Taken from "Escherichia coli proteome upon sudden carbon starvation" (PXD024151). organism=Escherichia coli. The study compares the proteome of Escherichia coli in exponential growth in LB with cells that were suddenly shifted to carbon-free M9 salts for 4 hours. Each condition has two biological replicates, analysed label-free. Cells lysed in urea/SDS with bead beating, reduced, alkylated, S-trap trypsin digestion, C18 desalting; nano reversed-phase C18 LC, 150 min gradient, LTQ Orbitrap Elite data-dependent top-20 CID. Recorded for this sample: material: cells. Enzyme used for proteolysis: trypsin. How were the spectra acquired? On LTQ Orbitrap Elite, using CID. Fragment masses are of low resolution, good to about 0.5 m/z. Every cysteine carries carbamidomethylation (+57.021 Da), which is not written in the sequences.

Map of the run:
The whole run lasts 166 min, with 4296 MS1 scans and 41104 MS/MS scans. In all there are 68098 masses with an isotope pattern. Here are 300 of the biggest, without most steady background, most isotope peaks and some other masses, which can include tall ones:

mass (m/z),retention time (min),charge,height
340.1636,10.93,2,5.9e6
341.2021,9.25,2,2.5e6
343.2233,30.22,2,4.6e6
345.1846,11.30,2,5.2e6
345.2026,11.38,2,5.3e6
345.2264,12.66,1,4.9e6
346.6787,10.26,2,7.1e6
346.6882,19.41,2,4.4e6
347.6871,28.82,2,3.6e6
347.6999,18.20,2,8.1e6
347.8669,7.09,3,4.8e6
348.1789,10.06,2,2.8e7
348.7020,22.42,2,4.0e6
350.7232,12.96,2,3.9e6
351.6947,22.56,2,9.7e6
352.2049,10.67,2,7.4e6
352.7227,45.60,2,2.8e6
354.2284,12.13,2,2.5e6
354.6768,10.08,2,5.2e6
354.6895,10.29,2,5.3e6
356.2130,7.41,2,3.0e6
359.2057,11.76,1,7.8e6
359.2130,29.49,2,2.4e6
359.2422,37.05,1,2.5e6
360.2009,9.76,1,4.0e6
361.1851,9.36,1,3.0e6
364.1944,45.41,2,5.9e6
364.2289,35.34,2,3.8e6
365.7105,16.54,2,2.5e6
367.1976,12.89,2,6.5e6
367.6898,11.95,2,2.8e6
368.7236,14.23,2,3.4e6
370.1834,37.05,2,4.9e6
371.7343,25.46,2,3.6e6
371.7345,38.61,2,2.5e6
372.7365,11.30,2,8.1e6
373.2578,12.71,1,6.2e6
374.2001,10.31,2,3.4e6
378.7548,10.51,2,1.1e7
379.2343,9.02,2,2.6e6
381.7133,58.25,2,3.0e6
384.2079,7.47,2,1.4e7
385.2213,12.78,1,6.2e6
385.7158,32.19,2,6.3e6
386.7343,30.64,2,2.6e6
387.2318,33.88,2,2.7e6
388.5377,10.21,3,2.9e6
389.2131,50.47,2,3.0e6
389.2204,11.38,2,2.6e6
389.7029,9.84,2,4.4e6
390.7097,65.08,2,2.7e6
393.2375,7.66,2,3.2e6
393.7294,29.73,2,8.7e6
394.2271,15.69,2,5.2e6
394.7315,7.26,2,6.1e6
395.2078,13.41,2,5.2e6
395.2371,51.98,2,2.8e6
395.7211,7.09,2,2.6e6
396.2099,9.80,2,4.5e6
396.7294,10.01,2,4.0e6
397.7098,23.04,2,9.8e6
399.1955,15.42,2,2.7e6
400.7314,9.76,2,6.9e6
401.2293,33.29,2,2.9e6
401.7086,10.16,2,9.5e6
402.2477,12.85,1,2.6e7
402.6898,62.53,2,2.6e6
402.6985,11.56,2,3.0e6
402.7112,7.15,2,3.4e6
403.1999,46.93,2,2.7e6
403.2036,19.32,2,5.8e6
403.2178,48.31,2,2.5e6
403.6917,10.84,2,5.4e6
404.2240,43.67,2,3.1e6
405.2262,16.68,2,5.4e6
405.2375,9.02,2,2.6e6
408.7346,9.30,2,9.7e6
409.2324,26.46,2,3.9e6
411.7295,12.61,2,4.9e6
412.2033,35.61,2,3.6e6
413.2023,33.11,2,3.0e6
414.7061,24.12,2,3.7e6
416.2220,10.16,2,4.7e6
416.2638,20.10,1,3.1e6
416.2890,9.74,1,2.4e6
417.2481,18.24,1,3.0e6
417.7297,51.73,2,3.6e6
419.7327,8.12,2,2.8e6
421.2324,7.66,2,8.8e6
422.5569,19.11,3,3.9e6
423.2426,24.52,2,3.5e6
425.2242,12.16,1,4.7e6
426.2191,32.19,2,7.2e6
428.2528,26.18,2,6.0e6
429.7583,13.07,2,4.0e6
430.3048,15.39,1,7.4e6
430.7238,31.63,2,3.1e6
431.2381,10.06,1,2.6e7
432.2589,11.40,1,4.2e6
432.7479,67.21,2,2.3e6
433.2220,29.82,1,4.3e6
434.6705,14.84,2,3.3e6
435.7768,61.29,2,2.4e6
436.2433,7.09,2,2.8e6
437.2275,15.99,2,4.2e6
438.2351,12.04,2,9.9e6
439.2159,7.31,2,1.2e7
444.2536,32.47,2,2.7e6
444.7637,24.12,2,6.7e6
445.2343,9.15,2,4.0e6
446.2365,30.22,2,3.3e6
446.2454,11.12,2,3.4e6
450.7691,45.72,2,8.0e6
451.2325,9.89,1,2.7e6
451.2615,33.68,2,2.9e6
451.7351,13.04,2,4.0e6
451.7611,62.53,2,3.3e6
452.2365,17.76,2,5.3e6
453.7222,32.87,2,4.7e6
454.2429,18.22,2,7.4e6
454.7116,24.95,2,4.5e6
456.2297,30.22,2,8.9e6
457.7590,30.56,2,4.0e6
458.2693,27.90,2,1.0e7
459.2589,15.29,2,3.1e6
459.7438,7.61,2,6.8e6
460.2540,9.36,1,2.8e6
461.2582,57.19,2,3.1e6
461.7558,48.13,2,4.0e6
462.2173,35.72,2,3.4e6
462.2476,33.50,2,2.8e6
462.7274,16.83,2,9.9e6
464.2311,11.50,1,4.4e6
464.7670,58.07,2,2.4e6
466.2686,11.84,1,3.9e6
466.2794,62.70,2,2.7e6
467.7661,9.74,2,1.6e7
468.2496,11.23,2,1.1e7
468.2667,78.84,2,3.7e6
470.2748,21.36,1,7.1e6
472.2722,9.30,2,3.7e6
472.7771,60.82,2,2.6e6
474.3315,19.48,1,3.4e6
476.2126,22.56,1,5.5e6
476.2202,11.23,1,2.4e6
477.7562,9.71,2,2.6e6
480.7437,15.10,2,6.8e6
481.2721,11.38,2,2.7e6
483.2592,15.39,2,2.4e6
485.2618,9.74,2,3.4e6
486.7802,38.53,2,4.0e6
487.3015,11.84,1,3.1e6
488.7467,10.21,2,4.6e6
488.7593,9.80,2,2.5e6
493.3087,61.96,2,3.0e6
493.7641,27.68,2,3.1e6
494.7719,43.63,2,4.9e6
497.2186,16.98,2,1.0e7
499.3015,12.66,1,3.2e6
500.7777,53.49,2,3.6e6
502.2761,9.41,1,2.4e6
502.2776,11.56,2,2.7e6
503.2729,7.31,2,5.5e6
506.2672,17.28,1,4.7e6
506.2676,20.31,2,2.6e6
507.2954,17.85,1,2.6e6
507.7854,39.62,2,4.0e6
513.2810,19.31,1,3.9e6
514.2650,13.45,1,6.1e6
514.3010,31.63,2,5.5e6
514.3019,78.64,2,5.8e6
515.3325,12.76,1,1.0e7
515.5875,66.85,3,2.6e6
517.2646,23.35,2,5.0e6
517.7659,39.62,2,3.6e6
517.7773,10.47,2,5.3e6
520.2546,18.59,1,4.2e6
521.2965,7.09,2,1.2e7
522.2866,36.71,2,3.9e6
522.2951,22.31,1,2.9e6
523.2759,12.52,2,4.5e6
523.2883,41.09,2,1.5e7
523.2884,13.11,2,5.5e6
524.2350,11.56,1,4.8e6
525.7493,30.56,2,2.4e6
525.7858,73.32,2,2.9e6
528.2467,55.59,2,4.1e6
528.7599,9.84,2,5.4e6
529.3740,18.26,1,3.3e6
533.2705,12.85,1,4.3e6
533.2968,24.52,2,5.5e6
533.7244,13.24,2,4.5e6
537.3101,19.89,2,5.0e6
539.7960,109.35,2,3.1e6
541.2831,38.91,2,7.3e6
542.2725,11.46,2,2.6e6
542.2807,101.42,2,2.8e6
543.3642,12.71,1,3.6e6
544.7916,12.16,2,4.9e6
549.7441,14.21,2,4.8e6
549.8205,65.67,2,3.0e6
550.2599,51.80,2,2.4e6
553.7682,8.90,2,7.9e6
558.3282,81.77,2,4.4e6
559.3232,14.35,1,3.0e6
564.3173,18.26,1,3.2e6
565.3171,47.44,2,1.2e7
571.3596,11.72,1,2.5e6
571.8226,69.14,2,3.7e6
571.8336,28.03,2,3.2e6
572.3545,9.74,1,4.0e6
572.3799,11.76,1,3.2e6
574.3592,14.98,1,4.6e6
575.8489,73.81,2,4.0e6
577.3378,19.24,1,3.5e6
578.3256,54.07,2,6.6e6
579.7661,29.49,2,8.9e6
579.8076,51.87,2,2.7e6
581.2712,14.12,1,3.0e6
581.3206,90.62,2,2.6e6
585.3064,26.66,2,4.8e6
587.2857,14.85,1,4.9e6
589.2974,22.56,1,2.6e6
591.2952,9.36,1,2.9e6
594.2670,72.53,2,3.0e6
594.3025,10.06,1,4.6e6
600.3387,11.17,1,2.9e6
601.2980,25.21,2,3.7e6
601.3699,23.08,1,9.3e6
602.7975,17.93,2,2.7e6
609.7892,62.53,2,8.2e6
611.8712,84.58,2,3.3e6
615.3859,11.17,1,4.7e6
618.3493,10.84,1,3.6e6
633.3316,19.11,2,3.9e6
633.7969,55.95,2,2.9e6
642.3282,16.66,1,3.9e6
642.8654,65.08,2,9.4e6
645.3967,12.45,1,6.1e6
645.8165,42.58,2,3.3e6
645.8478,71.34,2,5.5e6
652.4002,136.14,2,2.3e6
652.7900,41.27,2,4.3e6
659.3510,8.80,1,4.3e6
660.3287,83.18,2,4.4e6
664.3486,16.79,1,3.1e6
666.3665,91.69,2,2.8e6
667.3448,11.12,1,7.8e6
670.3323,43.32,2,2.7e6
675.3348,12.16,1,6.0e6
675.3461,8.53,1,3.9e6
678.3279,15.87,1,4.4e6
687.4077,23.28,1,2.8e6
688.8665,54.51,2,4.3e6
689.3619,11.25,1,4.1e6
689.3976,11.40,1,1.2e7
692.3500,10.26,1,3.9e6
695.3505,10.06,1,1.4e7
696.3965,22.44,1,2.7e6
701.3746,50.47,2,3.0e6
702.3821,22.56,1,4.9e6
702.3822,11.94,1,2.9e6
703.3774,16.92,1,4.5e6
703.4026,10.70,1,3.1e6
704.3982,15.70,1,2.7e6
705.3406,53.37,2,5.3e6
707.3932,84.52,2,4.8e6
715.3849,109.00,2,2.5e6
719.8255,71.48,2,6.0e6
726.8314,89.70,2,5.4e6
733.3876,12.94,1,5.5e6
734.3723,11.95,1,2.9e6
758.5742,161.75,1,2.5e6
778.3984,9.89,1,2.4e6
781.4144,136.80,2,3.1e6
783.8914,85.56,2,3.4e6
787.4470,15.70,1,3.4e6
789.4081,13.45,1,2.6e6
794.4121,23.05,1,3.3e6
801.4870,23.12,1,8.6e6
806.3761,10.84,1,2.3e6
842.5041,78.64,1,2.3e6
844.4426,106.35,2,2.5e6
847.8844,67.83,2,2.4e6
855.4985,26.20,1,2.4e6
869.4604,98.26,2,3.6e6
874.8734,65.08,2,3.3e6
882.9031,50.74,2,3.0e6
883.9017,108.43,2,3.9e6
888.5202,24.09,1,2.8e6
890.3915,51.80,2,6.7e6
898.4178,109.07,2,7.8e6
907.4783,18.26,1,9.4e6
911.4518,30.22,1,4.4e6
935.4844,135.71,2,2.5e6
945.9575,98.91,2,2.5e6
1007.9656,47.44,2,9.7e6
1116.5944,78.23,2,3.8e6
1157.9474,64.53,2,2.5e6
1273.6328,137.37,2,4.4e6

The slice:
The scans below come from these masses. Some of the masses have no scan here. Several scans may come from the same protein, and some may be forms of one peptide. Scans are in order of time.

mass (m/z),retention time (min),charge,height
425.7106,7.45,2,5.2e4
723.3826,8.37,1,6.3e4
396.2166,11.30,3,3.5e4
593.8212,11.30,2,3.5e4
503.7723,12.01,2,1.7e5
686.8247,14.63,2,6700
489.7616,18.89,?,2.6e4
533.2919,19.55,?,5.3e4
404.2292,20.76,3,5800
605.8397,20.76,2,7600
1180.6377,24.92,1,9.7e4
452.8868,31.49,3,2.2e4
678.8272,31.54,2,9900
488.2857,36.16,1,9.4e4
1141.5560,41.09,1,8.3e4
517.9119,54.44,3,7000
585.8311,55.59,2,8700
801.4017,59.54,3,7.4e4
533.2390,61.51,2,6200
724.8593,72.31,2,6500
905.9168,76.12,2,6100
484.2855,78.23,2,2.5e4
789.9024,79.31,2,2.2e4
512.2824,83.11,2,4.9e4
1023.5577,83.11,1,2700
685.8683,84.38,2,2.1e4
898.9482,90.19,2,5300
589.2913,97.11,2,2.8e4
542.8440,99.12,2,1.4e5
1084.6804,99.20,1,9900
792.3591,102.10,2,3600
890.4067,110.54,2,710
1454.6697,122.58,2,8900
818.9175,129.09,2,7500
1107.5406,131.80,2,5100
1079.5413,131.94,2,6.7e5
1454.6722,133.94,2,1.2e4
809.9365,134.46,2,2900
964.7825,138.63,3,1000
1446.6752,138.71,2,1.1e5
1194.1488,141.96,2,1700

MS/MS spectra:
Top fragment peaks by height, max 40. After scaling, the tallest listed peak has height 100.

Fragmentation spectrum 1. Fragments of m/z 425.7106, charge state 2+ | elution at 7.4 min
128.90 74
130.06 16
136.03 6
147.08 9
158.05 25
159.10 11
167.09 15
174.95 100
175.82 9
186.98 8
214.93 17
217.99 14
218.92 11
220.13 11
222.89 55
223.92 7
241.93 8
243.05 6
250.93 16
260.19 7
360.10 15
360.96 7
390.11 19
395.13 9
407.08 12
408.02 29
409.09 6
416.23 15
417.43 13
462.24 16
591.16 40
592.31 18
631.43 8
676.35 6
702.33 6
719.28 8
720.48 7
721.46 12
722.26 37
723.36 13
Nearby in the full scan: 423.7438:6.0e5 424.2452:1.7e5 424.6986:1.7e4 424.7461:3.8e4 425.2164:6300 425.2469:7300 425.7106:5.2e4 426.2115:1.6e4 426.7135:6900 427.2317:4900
Match: KMETGER (confidence 0.99)
Source protein: Uncharacterized protein YoaC (yoaC, P64491)
Fragment matches: 158.05 [y1-17] | 174.95 [y1] | 241.93 [b2-18] | 260.19 [b2] | 462.24 [y4] | 591.16 [y5] | 592.31 [y5 M+1] | 676.35 [b6] | 722.26 [y6] | 723.36 [y6 M+1]

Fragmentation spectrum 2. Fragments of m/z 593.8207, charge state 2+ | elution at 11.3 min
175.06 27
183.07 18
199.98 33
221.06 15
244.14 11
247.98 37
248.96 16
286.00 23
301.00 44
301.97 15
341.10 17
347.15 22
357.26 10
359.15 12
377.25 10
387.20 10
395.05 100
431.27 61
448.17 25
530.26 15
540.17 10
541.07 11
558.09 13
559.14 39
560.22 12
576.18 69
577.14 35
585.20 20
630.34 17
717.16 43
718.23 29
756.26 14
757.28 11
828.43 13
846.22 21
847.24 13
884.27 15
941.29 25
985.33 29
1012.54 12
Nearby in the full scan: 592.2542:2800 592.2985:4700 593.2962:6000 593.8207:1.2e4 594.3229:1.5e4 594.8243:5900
Match: AIRESAQGAGAR (confidence 0.99)
Source protein: Cell shape-determining protein MreB (mreB, P0A9X4)
Fragment matches: 175.06 [y1] | 286.00 [y3-17] | 341.10 [b3] | 359.15 [y8(2+)] | 431.27 [y5] | 540.17 [b5-17] | 558.09 [y11(2+)] | 559.14 [y6] | 560.22 [y6 M+1] | 717.16 [y8] | 756.26 [b7] | 846.22 [y9] | 847.24 [y9 M+1] | 884.27 [b9] | 941.29 [b10] | 985.33 [y10-17]

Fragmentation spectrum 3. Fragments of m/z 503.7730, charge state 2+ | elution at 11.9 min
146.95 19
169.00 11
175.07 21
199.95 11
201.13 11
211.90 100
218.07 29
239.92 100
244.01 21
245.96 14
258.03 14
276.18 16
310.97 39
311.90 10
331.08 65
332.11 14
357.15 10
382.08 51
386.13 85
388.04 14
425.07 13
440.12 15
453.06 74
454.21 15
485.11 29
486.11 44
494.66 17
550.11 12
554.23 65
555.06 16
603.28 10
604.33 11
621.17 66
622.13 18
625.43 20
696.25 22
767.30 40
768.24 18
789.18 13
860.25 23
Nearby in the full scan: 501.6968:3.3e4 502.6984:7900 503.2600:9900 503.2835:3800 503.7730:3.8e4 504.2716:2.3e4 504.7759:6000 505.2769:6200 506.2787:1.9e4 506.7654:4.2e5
Match: QE(-18.01)AAAPAPAAK (confidence 0.85)
Source protein: Dihydrolipoyllysine-residue acetyltransferase component of pyruvate dehydrogenase complex (aceF, P06959)
Fragment matches: 146.95 [y1] | 199.95 [y2-18] | 211.90 [a2] | 218.07 [y2] | 239.92 [b2] | 310.97 [b3] | 382.08 [b4] | 386.13 [y4] | 425.07 [a5] | 440.12 [y5-17 or y10(2+)] | 453.06 [b5] | 454.21 [b5 M+1] | 494.66 [p-18(2+)] | 550.11 [b6] | 554.23 [y6] | 555.06 [y6 M+1] | 621.17 [b7] | 622.13 [b7 M+1] | 696.25 [y8] | 767.30 [y9] | 768.24 [y9 M+1] | 789.18 [b9] | 860.25 [b10]

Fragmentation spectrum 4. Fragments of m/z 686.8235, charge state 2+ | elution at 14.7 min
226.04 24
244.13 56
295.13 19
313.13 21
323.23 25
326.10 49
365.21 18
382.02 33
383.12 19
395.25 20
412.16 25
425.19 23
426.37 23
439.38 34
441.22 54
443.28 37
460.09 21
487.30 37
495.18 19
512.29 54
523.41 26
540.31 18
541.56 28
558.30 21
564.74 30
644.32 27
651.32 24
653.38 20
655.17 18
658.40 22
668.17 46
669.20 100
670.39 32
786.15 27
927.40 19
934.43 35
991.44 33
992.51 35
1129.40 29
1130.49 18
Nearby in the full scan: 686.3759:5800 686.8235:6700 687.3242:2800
Match: MLHGM(+15.99)AEQGSAPK (confidence 0.90)
Source protein: Proline-specific permease ProY (proY, P0AAE4)
Fragment matches: 226.04 [y2-18] | 244.13 [y2] | 382.02 [b3] | 439.38 [b4] | 441.22 [y5-18] | 558.30 [a5] | 564.74 [y11(2+)] | 786.15 [b7] | 934.43 [y9] | 991.44 [y10] | 1129.40 [b11] | 1130.49 [b11 M+1]

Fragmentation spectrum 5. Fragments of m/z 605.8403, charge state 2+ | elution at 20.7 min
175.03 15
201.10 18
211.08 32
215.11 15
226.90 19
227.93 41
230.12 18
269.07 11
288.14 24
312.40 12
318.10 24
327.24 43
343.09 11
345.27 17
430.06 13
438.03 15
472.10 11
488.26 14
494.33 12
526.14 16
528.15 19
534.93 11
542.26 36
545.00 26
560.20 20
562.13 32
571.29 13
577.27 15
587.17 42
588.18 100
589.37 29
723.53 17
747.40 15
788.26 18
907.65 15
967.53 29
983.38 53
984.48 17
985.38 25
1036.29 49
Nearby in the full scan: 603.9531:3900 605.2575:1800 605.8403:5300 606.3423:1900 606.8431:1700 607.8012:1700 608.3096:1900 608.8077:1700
Match: ARPVNNAALER (confidence 0.90)
Source protein: DNA polymerase III subunit tau (dnaX, P06710)
Fragment matches: 175.03 [y1] | 211.08 [b2-17] | 227.93 [b2] | 488.26 [y4] | 983.38 [y9] | 984.48 [y9 M+1] | 1036.29 [b10]

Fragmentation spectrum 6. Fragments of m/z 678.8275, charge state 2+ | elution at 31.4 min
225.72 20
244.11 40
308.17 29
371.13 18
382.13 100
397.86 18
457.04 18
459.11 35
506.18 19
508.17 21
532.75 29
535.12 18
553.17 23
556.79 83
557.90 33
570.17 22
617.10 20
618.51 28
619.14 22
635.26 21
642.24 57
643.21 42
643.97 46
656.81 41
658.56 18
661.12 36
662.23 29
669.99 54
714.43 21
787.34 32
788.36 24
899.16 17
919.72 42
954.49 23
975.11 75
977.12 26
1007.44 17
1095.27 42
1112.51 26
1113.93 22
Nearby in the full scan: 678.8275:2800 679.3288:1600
Compared with scan 4, this peptide measures about 15.99 Da lighter. The peaks in common include scan 4's b3 and y2. Shifted by that mass, divided by the ion's charge: scan 4's y11(2+) to 556.79.
Match: MLHGMAEQGSAPK (confidence 0.90)
Source protein: Proline-specific permease ProY (proY, P0AAE4)
Fragment matches: 244.11 [y2] | 382.13 [b3] | 459.11 [y5] | 553.17 [b5-17] | 556.79 [y11(2+)] | 570.17 [b5] | 669.99 [p-18(2+)] | 787.34 [y8] | 1112.51 [y11]

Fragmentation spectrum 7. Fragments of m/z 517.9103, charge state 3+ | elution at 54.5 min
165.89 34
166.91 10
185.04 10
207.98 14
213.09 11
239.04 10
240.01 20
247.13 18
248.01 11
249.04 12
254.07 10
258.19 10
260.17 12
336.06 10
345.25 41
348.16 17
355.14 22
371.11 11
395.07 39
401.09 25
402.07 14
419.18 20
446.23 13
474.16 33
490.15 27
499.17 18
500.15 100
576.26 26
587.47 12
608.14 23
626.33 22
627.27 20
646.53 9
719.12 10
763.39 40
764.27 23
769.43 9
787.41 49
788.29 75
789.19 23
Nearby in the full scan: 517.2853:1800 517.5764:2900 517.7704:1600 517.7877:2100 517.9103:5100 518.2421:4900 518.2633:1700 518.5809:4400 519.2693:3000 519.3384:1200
Match: (-17.03)-QPDAMTHPDGMQIK (confidence 0.85)
Source protein: cAMP-activated global transcriptional regulator CRP (crp, P0ACK0)
Fragment matches: 260.17 [y2] | 395.07 [b4] | 576.26 [y5] | 788.29 [y7] | 789.19 [y7 M+1]

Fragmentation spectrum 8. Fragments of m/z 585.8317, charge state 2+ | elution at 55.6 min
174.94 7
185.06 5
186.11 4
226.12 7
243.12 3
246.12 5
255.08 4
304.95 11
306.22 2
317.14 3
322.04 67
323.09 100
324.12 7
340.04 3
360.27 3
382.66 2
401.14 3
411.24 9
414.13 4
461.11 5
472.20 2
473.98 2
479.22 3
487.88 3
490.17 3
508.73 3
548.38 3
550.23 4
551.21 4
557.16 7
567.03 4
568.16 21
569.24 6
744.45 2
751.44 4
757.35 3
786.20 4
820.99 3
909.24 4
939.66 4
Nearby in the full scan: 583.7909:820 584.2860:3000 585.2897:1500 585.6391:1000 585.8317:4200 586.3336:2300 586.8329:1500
Match: unidentified

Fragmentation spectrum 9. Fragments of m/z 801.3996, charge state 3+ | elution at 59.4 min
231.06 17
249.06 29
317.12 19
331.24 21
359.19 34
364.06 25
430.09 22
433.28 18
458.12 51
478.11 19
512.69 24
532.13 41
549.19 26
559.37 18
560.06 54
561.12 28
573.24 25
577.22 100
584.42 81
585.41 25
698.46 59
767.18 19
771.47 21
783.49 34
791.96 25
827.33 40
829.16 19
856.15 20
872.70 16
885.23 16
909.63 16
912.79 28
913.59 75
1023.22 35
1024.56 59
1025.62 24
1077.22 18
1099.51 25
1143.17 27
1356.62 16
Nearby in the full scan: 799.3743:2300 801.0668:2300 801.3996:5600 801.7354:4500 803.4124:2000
Match: FTDNVNQTQSDKPVENPGIAAR isolated at M+1 (confidence 0.55); else FTDNVN(+0.98)QTQSDKPVENPGIAAR (confidence 0.25)
Source protein: Uncharacterized oxidoreductase YbbO (ybbO, P0AFP4), if the peptide is right
Fragment matches, assuming the first: 231.06 [b2-18] | 249.06 [b2] | 317.12 [y3] | 364.06 [b3] | 430.09 [y4] | 478.11 [b4] | 549.19 [a5] | 577.22 [b5] | 584.42 [y6] | 585.41 [y6 M+1] | 698.46 [y7] | 791.96 [y15(2+)] | 827.33 [y8] | 856.15 [y16(2+)] | 909.63 [b16(2+)] | 912.79 [y17(2+)] | 1023.22 [y10] | 1077.22 [y20(2+)]

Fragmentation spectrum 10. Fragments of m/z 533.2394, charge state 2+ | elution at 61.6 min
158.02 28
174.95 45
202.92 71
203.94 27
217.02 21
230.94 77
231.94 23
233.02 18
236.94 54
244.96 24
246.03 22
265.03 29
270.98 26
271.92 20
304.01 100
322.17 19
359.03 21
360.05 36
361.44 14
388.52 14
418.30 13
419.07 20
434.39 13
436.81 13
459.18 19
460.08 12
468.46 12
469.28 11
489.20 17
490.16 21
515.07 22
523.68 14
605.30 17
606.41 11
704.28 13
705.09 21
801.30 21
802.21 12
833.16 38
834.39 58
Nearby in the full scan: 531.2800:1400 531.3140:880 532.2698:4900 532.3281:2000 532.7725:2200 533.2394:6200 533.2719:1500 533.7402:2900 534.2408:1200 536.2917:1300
Match: unknown

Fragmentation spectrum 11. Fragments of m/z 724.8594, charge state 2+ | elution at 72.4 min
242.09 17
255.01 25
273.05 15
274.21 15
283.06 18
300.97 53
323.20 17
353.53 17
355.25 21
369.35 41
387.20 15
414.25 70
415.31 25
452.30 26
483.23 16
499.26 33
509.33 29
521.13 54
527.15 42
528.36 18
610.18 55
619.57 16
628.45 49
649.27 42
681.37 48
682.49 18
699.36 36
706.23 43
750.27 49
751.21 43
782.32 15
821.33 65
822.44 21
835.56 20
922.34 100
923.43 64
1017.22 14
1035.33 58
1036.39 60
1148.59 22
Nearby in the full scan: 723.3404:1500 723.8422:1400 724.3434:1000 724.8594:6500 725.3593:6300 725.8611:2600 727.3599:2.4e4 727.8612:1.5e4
Match: GDGAILTATQN(-17.03)GYGK (confidence 0.65)
Source protein: DNA gyrase subunit A (gyrA, P0AES4), if the peptide is right
Fragment matches: 273.05 [a4] | 283.06 [b4-18] | 300.97 [b4] | 414.25 [b5] | 415.31 [b5 M+1] | 499.26 [a6] | 509.33 [b6-18 or y10-18(2+)] | 521.13 [y5] | 527.15 [b6] | 610.18 [y12(2+) or b7-18] | 628.45 [b7] | 649.27 [y6] | 681.37 [b8-18] | 682.49 [b8-18 M+1] | 699.36 [b8] | 750.27 [y7] | 782.32 [b9-18] | 821.33 [y8] | 822.44 [y8 M+1] | 922.34 [y9] | 923.43 [y9 M+1] | 1035.33 [y10] | 1148.59 [y11]

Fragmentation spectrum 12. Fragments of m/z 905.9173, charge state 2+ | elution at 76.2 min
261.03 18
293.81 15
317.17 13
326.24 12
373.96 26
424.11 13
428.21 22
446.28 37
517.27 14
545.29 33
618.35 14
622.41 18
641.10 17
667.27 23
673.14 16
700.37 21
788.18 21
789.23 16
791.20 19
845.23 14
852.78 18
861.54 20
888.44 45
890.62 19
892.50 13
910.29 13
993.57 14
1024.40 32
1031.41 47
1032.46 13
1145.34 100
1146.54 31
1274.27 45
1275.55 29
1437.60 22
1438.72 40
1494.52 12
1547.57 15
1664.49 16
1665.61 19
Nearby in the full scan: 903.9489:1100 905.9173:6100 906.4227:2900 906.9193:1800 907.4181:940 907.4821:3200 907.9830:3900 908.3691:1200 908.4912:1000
Match: MEIYENENDQVEAVK (confidence 0.99)
Source protein: Ancillary SecYEG translocon subunit (yfgM, P76576)
Fragment matches: 261.03 [b2] | 317.17 [y3] | 373.96 [b3] | 428.21 [y4-18] | 446.28 [y4] | 545.29 [y5] | 673.14 [y6] | 788.18 [y7] | 1031.41 [y9] | 1032.46 [y9 M+1] | 1145.34 [y10] | 1274.27 [y11] | 1437.60 [y12] | 1494.52 [b12] | 1547.57 [b13-18] | 1664.49 [b14] | 1665.61 [b14 M+1]

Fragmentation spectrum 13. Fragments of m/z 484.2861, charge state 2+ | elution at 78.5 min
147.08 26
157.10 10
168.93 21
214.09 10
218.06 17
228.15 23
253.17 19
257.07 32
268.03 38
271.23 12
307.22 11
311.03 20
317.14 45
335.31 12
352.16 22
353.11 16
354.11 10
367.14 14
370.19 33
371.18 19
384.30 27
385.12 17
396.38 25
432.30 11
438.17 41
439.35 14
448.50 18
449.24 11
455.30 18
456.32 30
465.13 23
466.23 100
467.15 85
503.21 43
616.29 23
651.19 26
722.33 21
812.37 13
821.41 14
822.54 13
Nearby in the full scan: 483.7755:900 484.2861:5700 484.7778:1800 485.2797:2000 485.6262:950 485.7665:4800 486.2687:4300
Match: RLPPEEVK (confidence 0.90)
Source protein: Proline-specific permease ProY (proY, P0AAE4)
Fragment matches: 147.08 [y1] | 228.15 [y2-18] | 253.17 [b2-17] | 367.14 [b3] | 722.33 [b6] | 821.41 [b7]

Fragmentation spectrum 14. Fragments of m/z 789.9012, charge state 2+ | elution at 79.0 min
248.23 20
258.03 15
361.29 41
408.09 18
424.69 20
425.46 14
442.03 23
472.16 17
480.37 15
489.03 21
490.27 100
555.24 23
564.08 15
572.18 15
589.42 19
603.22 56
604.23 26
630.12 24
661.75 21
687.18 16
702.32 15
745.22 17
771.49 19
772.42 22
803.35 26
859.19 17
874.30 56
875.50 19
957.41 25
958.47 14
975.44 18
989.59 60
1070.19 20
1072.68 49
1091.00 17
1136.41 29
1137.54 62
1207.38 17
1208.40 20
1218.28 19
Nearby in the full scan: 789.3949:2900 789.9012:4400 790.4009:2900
Match: AGQNAM(+15.99)DATVLEITK isolated at M+1 (confidence 0.90)
Source protein: RNA chaperone ProQ (proQ, P45577)
Fragment matches: 248.23 [y2] | 361.29 [y3] | 442.03 [b5] | 472.16 [y4-18] | 490.27 [y4] | 572.18 [b6-17] | 589.42 [b6] | 603.22 [y5] | 604.23 [y5 M+1] | 687.18 [b7-17] | 702.32 [y6] | 803.35 [y7] | 859.19 [b9-17] | 874.30 [y8] | 875.50 [y8 M+1] | 957.41 [b10-18] | 958.47 [b10-18 M+1] | 975.44 [b10] | 989.59 [y9] | 1136.41 [y10] | 1207.38 [y11]

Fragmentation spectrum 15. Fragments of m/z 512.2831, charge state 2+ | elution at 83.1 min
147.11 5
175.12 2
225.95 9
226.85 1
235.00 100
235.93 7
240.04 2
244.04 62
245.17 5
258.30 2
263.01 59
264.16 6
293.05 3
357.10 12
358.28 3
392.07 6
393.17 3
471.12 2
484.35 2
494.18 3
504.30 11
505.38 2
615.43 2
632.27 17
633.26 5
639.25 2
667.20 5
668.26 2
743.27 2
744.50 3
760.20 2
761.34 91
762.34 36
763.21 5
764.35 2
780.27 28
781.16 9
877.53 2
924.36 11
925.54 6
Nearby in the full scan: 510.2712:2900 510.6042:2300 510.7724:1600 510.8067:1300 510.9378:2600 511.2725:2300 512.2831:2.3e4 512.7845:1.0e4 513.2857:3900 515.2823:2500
Match: VYEQFLPK (confidence 0.99)
Source protein: Dihydrofolate reductase (folA, P0ABQ4)
Fragment matches: 147.11 [y1] | 225.95 [y2-18] | 235.00 [a2] | 244.04 [y2] | 263.01 [b2] | 357.10 [y3] | 358.28 [y3 M+1] | 392.07 [b3] | 504.30 [y4] | 505.38 [y4 M+1] | 632.27 [y5] | 633.26 [y5 M+1] | 667.20 [b5] | 668.26 [b5 M+1] | 743.27 [y6-18] | 761.34 [y6] | 762.34 [y6 M+1] | 780.27 [b6] | 781.16 [b6 M+1] | 924.36 [y7] | 925.54 [y7 M+1]

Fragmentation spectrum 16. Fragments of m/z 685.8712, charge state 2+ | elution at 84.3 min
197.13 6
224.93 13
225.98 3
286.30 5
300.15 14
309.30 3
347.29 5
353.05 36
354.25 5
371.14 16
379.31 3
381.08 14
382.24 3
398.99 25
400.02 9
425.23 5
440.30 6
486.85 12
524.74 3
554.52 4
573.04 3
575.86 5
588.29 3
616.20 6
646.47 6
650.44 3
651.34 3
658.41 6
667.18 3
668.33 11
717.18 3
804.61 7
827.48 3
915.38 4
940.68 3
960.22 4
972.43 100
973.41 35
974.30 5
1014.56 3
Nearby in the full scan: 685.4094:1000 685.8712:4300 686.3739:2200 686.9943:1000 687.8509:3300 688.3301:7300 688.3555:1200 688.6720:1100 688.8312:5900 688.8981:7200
Match: ELGVPASAADITAR (confidence 0.90)
Source protein: Uncharacterized protein YoaC (yoaC, P64491)
Fragment matches: 224.93 [b2-18] | 300.15 [b3] | 347.29 [y3] | 371.14 [a4] | 381.08 [b4-18] | 382.24 [b4-18 M+1] | 398.99 [b4] | 400.02 [b4 M+1] | 486.85 [y10(2+)] | 646.47 [y6] | 804.61 [y8] | 972.43 [y10] | 973.41 [y10 M+1]

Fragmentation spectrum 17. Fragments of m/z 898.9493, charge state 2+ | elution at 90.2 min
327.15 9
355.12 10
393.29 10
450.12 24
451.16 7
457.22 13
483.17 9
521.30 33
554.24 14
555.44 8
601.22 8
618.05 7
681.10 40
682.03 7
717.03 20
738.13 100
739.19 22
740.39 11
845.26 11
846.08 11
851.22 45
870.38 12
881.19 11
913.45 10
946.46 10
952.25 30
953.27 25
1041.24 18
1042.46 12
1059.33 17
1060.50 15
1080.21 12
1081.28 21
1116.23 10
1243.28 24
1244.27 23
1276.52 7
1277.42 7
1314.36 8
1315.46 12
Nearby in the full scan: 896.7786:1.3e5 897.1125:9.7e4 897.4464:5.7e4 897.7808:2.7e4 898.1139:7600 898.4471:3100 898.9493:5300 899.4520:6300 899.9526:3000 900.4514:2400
Match: AIAVQAYQTLGCAGM(+15.99)AR (confidence 0.99)
Source protein: D-alanine--D-alanine ligase A (ddlA, P0A6J9)
Fragment matches: 327.15 [a4] | 355.12 [b4] | 450.12 [y4] | 451.16 [y4 M+1] | 483.17 [b5] | 521.30 [y5] | 554.24 [b6] | 681.10 [y6] | 682.03 [y6 M+1] | 717.03 [b7] | 738.13 [y7] | 739.19 [y7 M+1] | 845.26 [b8] | 851.22 [y8] | 946.46 [b9] | 952.25 [y9] | 1059.33 [b10] | 1080.21 [y10] | 1116.23 [b11] | 1243.28 [y11] | 1244.27 [y11 M+1] | 1276.52 [b12] | 1314.36 [y12]

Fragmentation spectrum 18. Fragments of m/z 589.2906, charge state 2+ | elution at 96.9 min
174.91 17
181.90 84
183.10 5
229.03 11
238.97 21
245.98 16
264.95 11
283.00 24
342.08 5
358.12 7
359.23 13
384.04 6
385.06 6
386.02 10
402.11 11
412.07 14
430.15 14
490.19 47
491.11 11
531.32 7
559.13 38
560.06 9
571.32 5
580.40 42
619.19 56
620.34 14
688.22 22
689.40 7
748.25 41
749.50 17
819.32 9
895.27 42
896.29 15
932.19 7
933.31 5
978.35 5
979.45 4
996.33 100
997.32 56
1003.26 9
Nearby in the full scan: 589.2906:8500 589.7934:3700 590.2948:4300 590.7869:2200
Match: QGPM(+15.99)EIYPAR (confidence 0.95)
Source protein: Regulator (yehI, A0A9Q7ED86)
Fragment matches: 174.91 [y1] | 229.03 [y2-17] | 245.98 [y2] | 264.95 [b3-18] | 283.00 [b3] | 402.11 [a4] | 412.07 [b4-18] | 430.15 [b4] | 559.13 [b5] | 560.06 [b5 M+1] | 580.40 [p-18(2+)] | 619.19 [y5] | 620.34 [y5 M+1] | 748.25 [y6] | 895.27 [y7] | 896.29 [y7 M+1] | 932.19 [b8] | 933.31 [b8 M+1] | 1003.26 [b9]

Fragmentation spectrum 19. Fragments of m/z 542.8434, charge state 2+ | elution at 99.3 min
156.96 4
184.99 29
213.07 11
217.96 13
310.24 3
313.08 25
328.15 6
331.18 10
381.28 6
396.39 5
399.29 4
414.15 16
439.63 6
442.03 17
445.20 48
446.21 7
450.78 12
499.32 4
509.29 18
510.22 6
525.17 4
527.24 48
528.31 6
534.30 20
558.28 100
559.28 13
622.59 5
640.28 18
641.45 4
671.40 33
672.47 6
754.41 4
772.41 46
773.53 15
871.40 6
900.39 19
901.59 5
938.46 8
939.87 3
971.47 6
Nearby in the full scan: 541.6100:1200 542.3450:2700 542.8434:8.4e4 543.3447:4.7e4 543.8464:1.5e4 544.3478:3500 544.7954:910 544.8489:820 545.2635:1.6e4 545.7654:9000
Match: IAQTLLNLAK (confidence 0.99)
Source protein: cAMP-activated global transcriptional regulator CRP (crp, P0ACK0)
Fragment matches: 156.96 [a2] | 184.99 [b2] | 217.96 [y2] | 313.08 [b3] | 331.18 [y3] | 414.15 [b4] | 445.20 [y4] | 446.21 [y4 M+1] | 450.78 [y8(2+)] | 499.32 [a5] | 509.29 [b5-18] | 527.24 [b5] | 528.31 [b5 M+1] | 558.28 [y5] | 559.28 [y5 M+1] | 640.28 [b6] | 641.45 [b6 M+1] | 671.40 [y6] | 672.47 [y6 M+1] | 772.41 [y7] | 773.53 [y7 M+1] | 900.39 [y8] | 938.46 [b9] | 971.47 [y9]

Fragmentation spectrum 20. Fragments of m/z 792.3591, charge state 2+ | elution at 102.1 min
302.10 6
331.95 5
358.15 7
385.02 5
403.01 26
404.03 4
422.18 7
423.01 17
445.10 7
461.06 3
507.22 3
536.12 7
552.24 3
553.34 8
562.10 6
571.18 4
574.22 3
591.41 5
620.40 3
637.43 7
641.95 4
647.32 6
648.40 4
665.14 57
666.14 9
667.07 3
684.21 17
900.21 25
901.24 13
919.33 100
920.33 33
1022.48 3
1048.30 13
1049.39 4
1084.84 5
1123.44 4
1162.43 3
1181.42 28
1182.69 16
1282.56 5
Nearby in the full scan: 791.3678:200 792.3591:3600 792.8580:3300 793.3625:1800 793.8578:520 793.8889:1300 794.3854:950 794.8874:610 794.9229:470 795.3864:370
Match: SDVTPALSEMMQM(+15.99)K (confidence 0.85)
Source protein: Ancillary SecYEG translocon subunit (yfgM, P76576)
Fragment matches: 302.10 [b3] | 385.02 [b4-18] | 403.01 [b4] | 422.18 [y3] | 507.22 [y8(2+)] | 536.12 [y4-17] | 571.18 [b6] | 591.41 [y10(2+)] | 641.95 [y11(2+)] | 684.21 [y5 or b7] | 900.21 [y7 or b9] | 1162.43 [b11] | 1181.42 [y10] | 1282.56 [y11]

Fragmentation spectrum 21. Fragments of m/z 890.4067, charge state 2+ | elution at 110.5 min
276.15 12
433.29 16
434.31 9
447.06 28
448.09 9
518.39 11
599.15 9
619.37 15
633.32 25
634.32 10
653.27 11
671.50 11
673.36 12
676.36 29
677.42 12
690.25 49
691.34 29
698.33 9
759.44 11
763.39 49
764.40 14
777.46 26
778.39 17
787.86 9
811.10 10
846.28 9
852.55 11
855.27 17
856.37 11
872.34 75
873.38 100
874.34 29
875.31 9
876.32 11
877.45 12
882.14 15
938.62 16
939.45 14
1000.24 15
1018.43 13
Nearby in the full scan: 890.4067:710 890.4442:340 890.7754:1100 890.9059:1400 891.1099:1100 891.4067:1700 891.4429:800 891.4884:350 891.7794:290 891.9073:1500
Match: NPEYFSTYMQEELK isolated at M+1 (confidence 0.55)
Source protein: Uncharacterized protein YoaC (yoaC, P64491), if the peptide is right
Fragment matches: 518.39 [y4] | 633.32 [b5-18] | 759.44 [y6-18] | 777.46 [y6] | 778.39 [y6 M+1]

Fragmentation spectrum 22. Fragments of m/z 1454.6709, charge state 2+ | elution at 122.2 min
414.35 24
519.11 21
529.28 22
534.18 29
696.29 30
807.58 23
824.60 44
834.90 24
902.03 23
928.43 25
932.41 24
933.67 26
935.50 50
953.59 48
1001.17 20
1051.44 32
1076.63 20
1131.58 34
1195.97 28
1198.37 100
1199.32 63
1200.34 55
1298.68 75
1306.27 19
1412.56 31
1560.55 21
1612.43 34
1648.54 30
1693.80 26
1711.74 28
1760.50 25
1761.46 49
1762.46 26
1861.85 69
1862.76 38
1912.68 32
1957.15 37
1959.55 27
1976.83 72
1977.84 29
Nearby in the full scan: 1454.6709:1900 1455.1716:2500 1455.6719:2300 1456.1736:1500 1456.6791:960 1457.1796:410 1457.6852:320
Match: YQLNPQGMDTSNM(+15.99)DVFVQQYADTVK (confidence 0.90)
Source protein: Thiol:disulfide interchange protein DsbA (dsbA, P0AEG5)
Fragment matches: 519.11 [b4] | 696.29 [y6] | 824.60 [y7] | 932.41 [b8] | 1051.44 [y9] | 1195.97 [y21(2+)] | 1198.37 [y10] | 1199.32 [y10 M+1] | 1412.56 [y12] | 1693.80 [b15-17] | 1760.50 [y15] | 1861.85 [y16] | 1862.76 [y16 M+1] | 1976.83 [y17] | 1977.84 [y17 M+1]

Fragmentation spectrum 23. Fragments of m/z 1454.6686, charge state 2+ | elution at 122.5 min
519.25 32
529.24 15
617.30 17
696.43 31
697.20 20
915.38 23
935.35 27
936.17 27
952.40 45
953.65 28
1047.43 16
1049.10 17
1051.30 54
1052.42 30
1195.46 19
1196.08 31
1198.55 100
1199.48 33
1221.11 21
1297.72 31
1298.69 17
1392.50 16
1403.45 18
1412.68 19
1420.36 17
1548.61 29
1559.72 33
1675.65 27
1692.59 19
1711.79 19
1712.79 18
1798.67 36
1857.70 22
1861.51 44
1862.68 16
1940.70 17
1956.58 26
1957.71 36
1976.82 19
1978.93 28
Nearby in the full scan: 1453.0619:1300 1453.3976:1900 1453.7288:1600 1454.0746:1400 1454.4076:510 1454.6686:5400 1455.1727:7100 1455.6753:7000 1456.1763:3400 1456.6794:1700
Same precursor as scan 22 and at about the same time. Recurring here: scan 22's b4, y6, y9, y10, y12, y16 and y17.
Match: YQLNPQGMDTSNM(+15.99)DVFVQQYADTVK (confidence 0.90)
Source protein: Thiol:disulfide interchange protein DsbA (dsbA, P0AEG5)
Fragment matches: 519.25 [b4] | 696.43 [y6] | 915.38 [b8-17] | 935.35 [y8-17] | 952.40 [y8] | 1047.43 [b9] | 1051.30 [y9] | 1052.42 [y9 M+1] | 1195.46 [y21(2+)] | 1198.55 [y10] | 1199.48 [y10 M+1] | 1297.72 [y11] | 1298.69 [y11 M+1] | 1412.68 [y12] | 1559.72 [y13] | 1692.59 [b15-18] | 1857.70 [b16] | 1861.51 [y16] | 1862.68 [y16 M+1] | 1956.58 [b17] | 1957.71 [b17 M+1] | 1976.82 [y17]

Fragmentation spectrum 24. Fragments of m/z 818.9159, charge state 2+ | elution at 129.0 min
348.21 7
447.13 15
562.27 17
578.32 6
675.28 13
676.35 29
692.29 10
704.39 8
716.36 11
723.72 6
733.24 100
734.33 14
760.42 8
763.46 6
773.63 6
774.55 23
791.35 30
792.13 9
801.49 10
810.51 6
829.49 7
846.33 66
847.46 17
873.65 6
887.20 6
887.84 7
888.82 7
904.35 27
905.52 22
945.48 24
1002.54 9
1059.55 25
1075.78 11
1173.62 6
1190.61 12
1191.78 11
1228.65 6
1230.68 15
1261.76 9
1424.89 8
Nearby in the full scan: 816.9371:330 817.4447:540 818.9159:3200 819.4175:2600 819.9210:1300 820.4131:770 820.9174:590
Match: VLYAMNVLGNDWNK (confidence 0.99)
Source protein: DNA gyrase subunit A (gyrA, P0AES4)
Fragment matches: 348.21 [a3] | 447.13 [y3 or b4] | 562.27 [y4] | 578.32 [b5] | 675.28 [b6-17] | 676.35 [y5] | 692.29 [b6] | 716.36 [y6-17] | 733.24 [y6] | 734.33 [y6 M+1] | 760.42 [y13-18(2+)] | 763.46 [a7] | 773.63 [b7-18] | 791.35 [b7] | 829.49 [y7-17] | 846.33 [y7] | 847.46 [y7 M+1] | 904.35 [b8] | 945.48 [y8] | 1059.55 [y9] | 1075.78 [b10] | 1190.61 [y10 or b11] | 1261.76 [y11] | 1424.89 [y12]

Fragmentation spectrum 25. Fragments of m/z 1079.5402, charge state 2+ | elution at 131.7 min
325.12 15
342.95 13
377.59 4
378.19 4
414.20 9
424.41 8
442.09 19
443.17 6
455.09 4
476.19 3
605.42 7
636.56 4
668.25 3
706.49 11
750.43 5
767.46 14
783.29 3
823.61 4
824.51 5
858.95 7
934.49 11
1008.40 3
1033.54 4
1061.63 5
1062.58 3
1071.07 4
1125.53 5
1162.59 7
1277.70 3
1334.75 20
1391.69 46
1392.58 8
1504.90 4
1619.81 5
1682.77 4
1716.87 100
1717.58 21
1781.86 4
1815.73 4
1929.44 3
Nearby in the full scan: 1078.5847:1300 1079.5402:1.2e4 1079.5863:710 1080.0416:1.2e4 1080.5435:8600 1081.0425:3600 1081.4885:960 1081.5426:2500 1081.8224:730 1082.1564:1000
Match: EVNVPDIGGDEVEVTEVMVK (confidence 0.99)
Source protein: Dihydrolipoyllysine-residue acetyltransferase component of pyruvate dehydrogenase complex (aceF, P06959)
Fragment matches: 325.12 [b3-18] | 414.20 [a4] | 424.41 [b4-18] | 442.09 [b4] | 443.17 [b4 M+1] | 476.19 [y4] | 605.42 [y5] | 706.49 [y6] | 750.43 [b7-17] | 767.46 [b7] | 824.51 [b8] | 858.95 [y16(2+)] | 934.49 [y8] | 1033.54 [y9] | 1125.53 [b11] | 1162.59 [y10] | 1277.70 [y11] | 1334.75 [y12] | 1391.69 [y13] | 1392.58 [y13 M+1] | 1504.90 [y14] | 1619.81 [y15] | 1682.77 [b16] | 1716.87 [y16] | 1781.86 [b17]

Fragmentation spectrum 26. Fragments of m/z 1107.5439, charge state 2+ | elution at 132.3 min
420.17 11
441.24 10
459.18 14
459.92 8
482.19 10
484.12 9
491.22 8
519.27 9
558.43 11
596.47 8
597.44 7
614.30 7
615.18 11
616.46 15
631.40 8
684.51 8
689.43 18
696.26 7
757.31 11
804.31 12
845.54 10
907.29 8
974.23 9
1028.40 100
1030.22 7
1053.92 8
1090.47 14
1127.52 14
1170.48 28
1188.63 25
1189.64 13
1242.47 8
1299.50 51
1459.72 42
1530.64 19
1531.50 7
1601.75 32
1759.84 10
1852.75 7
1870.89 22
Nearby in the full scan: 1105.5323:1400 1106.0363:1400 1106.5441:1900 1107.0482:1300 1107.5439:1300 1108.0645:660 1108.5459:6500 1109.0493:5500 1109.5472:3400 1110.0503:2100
Match: SVDEAIAACGDVPE(-18.01)IM(+15.99)VIGGGR (confidence 0.30); else SVDEAIAACGD(-18.01)VPEIM(+15.99)VIGGGR (confidence 0.05)
Source protein: Dihydrofolate reductase (folA, P0ABQ4), if the peptide is right
Fragment matches, assuming the first: 441.24 [y5-18] | 459.18 [y5] | 484.12 [b5-18] | 558.43 [y6] | 615.18 [b6] | 757.31 [b8] | 974.23 [b10] | 1170.48 [b12-18] | 1188.63 [b12] | 1189.64 [b12 M+1]

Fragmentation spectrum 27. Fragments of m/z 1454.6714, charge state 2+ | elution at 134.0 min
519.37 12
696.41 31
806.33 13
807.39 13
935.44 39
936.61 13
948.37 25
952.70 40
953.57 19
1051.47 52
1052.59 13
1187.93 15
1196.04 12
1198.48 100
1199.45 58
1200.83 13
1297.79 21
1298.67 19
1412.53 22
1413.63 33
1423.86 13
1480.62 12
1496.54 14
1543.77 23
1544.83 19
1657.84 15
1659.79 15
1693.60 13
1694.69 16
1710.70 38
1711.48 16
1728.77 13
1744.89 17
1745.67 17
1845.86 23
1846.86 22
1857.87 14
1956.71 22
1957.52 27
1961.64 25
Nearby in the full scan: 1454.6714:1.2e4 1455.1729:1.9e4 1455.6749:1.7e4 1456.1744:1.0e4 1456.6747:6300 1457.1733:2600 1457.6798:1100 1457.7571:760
The same precursor as scan 22, but 12 min later. A modification may sit on another residue here, which would move the fragments between the two sites. Recurring here: scan 22's b4, y6, y9, y10 and y12.
Match: YQLNPQGM(+15.99)DTSNMDVFVQQYADTVK (confidence 0.99)
Source protein: Thiol:disulfide interchange protein DsbA (dsbA, P0AEG5)
Fragment matches: 519.37 [b4] | 696.41 [y6] | 806.33 [y7-18] | 935.44 [y8-17] | 936.61 [y8-17 M+1] | 948.37 [b8] | 952.70 [y8] | 953.57 [y8 M+1] | 1051.47 [y9] | 1052.59 [y9 M+1] | 1198.48 [y10] | 1199.45 [y10 M+1] | 1297.79 [y11] | 1298.67 [y11 M+1] | 1412.53 [y12] | 1496.54 [b13] | 1543.77 [y13] | 1544.83 [y13 M+1] | 1657.84 [y14] | 1693.60 [b15-17] | 1694.69 [b15-17 M+1] | 1710.70 [b15] | 1744.89 [y15] | 1845.86 [y16] | 1846.86 [y16 M+1] | 1857.87 [b16] | 1956.71 [b17] | 1957.52 [b17 M+1]

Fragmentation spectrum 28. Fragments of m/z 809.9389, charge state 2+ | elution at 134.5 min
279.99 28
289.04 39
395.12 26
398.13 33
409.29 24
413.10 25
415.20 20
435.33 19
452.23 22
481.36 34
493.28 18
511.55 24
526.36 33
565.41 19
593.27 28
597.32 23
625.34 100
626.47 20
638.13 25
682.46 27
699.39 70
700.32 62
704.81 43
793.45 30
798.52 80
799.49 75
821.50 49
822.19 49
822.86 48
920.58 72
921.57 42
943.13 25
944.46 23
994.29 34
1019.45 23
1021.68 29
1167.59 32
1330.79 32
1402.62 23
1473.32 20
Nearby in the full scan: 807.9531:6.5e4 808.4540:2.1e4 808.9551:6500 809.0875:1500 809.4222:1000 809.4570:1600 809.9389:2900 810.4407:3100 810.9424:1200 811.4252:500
Match: (-17.03)-QVFGGQVVGQALYAAK (confidence 0.99)
Source protein: Acyl-CoA thioesterase 2 (tesB, P0AGG3)
Fragment matches: 289.04 [y3] | 398.13 [b4-17] | 415.20 [b4] | 435.33 [y4-17] | 452.23 [y4] | 565.41 [y5] | 682.46 [b7-17] | 699.39 [b7] | 704.81 [y14(2+)] | 798.52 [b8] | 821.50 [y8] | 920.58 [y9] | 921.57 [y9 M+1] | 1019.45 [y10] | 1167.59 [b12] | 1330.79 [b13]

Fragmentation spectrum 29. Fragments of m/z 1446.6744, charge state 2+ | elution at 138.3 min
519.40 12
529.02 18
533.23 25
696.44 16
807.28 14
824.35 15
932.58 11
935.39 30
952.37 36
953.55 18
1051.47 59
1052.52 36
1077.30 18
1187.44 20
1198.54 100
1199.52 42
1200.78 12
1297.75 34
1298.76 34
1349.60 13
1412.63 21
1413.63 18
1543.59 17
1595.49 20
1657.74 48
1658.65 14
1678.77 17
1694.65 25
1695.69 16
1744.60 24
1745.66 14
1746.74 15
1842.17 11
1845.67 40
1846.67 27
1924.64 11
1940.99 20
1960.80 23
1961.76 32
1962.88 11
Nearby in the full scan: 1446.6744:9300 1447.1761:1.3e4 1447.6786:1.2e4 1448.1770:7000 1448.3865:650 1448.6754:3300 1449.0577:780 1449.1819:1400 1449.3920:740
Compared with scan 23, this peptide measures about 15.99 Da lighter. Shared peaks include that scan's y6, y8, y9, y10, y11 and y12. Moved by the same mass, divided by the ion's charge: that scan's y13 to 1543.59, y16 to 1845.67, y17 to 1960.80, y21(2+) to 1187.44.
Match: YQLNPQGMDTSNMDVFVQQYADTVK (confidence 0.99)
Source protein: Thiol:disulfide interchange protein DsbA (dsbA, P0AEG5)
Fragment matches: 533.23 [y5] | 696.44 [y6] | 807.28 [y7-17] | 824.35 [y7] | 935.39 [y8-17] | 952.37 [y8] | 953.55 [y8 M+1] | 1051.47 [y9] | 1052.52 [y9 M+1] | 1187.44 [y21(2+)] | 1198.54 [y10] | 1199.52 [y10 M+1] | 1297.75 [y11] | 1298.76 [y11 M+1] | 1349.60 [b12] | 1412.63 [y12] | 1413.63 [y12 M+1] | 1543.59 [y13] | 1595.49 [b14] | 1657.74 [y14] | 1658.65 [y14 M+1] | 1694.65 [b15] | 1695.69 [b15 M+1] | 1845.67 [y16] | 1846.67 [y16 M+1] | 1960.80 [y17] | 1961.76 [y17 M+1]

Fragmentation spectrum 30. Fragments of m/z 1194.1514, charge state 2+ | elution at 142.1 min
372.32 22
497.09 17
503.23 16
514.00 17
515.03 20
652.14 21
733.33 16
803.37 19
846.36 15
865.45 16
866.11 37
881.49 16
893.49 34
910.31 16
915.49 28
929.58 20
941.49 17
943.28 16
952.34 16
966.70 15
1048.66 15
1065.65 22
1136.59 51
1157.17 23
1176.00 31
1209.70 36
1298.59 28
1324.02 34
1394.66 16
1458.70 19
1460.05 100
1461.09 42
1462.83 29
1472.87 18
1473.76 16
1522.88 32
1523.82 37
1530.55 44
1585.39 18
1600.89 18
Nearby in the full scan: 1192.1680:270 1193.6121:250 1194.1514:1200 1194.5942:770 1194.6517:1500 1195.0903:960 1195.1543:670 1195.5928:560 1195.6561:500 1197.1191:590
Match: TSDIPETLAPLIAVTPSTELYR (confidence 0.90)
Source protein: Uncharacterized HTH-type transcriptional regulator YihL (yihL, P0ACN0)
Fragment matches: 865.45 [y7] | 910.31 [b9-18] | 966.70 [y8] | 1048.66 [y9-17] | 1065.65 [y9] | 1136.59 [y10] | 1460.05 [y13] | 1461.09 [y13 M+1] | 1522.88 [b15] | 1523.82 [b15 M+1] | 1530.55 [y14]

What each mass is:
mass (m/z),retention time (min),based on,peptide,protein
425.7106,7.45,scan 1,KMETGER,yoaC
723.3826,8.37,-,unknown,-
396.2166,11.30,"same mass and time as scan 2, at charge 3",AIRESAQGAGAR,mreB
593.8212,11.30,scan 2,AIRESAQGAGAR,mreB
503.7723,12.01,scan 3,QE(-18.01)AAAPAPAAK,aceF
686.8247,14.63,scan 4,MLHGM(+15.99)AEQGSAPK,proY
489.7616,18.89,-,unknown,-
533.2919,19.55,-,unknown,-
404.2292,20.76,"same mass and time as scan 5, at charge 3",ARPVNNAALER,dnaX
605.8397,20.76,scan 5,ARPVNNAALER,dnaX
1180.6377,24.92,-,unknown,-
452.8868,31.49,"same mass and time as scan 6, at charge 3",MLHGMAEQGSAPK,proY
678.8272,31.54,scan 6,MLHGMAEQGSAPK,proY
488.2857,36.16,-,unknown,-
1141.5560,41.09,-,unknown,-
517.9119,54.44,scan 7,(-17.03)-QPDAMTHPDGMQIK,crp
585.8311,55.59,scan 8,unknown,-
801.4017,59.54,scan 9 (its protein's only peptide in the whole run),FTDNVNQTQSDKPVENPGIAAR isolated at M+1 (uncertain),"ybbO, if the peptide is right (rests on one peptide)"
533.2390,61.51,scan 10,unknown,-
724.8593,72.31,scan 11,GDGAILTATQN(-17.03)GYGK (uncertain),"gyrA, if the peptide is right"
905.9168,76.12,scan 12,MEIYENENDQVEAVK,yfgM
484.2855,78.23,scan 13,RLPPEEVK,proY
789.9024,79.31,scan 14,AGQNAM(+15.99)DATVLEITK isolated at M+1,proQ
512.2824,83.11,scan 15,VYEQFLPK,folA
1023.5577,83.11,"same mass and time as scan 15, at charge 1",VYEQFLPK,folA
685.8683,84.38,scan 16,ELGVPASAADITAR,yoaC
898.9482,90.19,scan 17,AIAVQAYQTLGCAGM(+15.99)AR,ddlA
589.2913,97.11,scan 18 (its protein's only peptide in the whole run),QGPM(+15.99)EIYPAR,yehI (rests on one peptide)
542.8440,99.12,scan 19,IAQTLLNLAK,crp
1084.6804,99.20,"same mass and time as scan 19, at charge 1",IAQTLLNLAK,crp
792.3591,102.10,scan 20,SDVTPALSEMMQM(+15.99)K,yfgM
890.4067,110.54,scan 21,NPEYFSTYMQEELK isolated at M+1 (uncertain),"yoaC, if the peptide is right"
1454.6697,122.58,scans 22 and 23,YQLNPQGMDTSNM(+15.99)DVFVQQYADTVK,dsbA
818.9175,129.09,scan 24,VLYAMNVLGNDWNK,gyrA
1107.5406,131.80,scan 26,SVDEAIAACGDVPE(-18.01)IM(+15.99)VIGGGR (only a guess),"folA, if the peptide is right"
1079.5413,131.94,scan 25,EVNVPDIGGDEVEVTEVMVK,aceF
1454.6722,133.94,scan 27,YQLNPQGM(+15.99)DTSNMDVFVQQYADTVK,dsbA
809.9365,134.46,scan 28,(-17.03)-QVFGGQVVGQALYAAK,tesB
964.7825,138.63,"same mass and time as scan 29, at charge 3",YQLNPQGMDTSNMDVFVQQYADTVK,dsbA
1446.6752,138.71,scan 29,YQLNPQGMDTSNMDVFVQQYADTVK,dsbA
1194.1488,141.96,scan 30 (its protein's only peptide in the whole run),TSDIPETLAPLIAVTPSTELYR,yihL (rests on one peptide)

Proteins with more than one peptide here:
- Scans 1 and 16: 2 peptides of Uncharacterized protein YoaC (yoaC, P64491). These scans cover residues 39-52 and 72-78 of its 99 residues. Scan 21 may belong here too.
- Scans 3 and 25: 2 peptides of Dihydrolipoyllysine-residue acetyltransferase component of pyruvate dehydrogenase complex (aceF, P06959). These scans cover residues 208-227 and 292-302 of its 630 residues.
- Scans 4, 6 and 13: 2 peptides of Proline-specific permease ProY (proY, P0AAE4). These scans cover residues 308-320 and 385-392 of its 457 residues.
- Scans 7 and 19: 2 peptides of cAMP-activated global transcriptional regulator CRP (crp, P0ACK0). These scans cover residues 144-167 of its 210 residues.
- Scans 12 and 20: 2 peptides of Ancillary SecYEG translocon subunit (yfgM, P76576). These scans cover residues 1-15 and 187-200 of its 206 residues.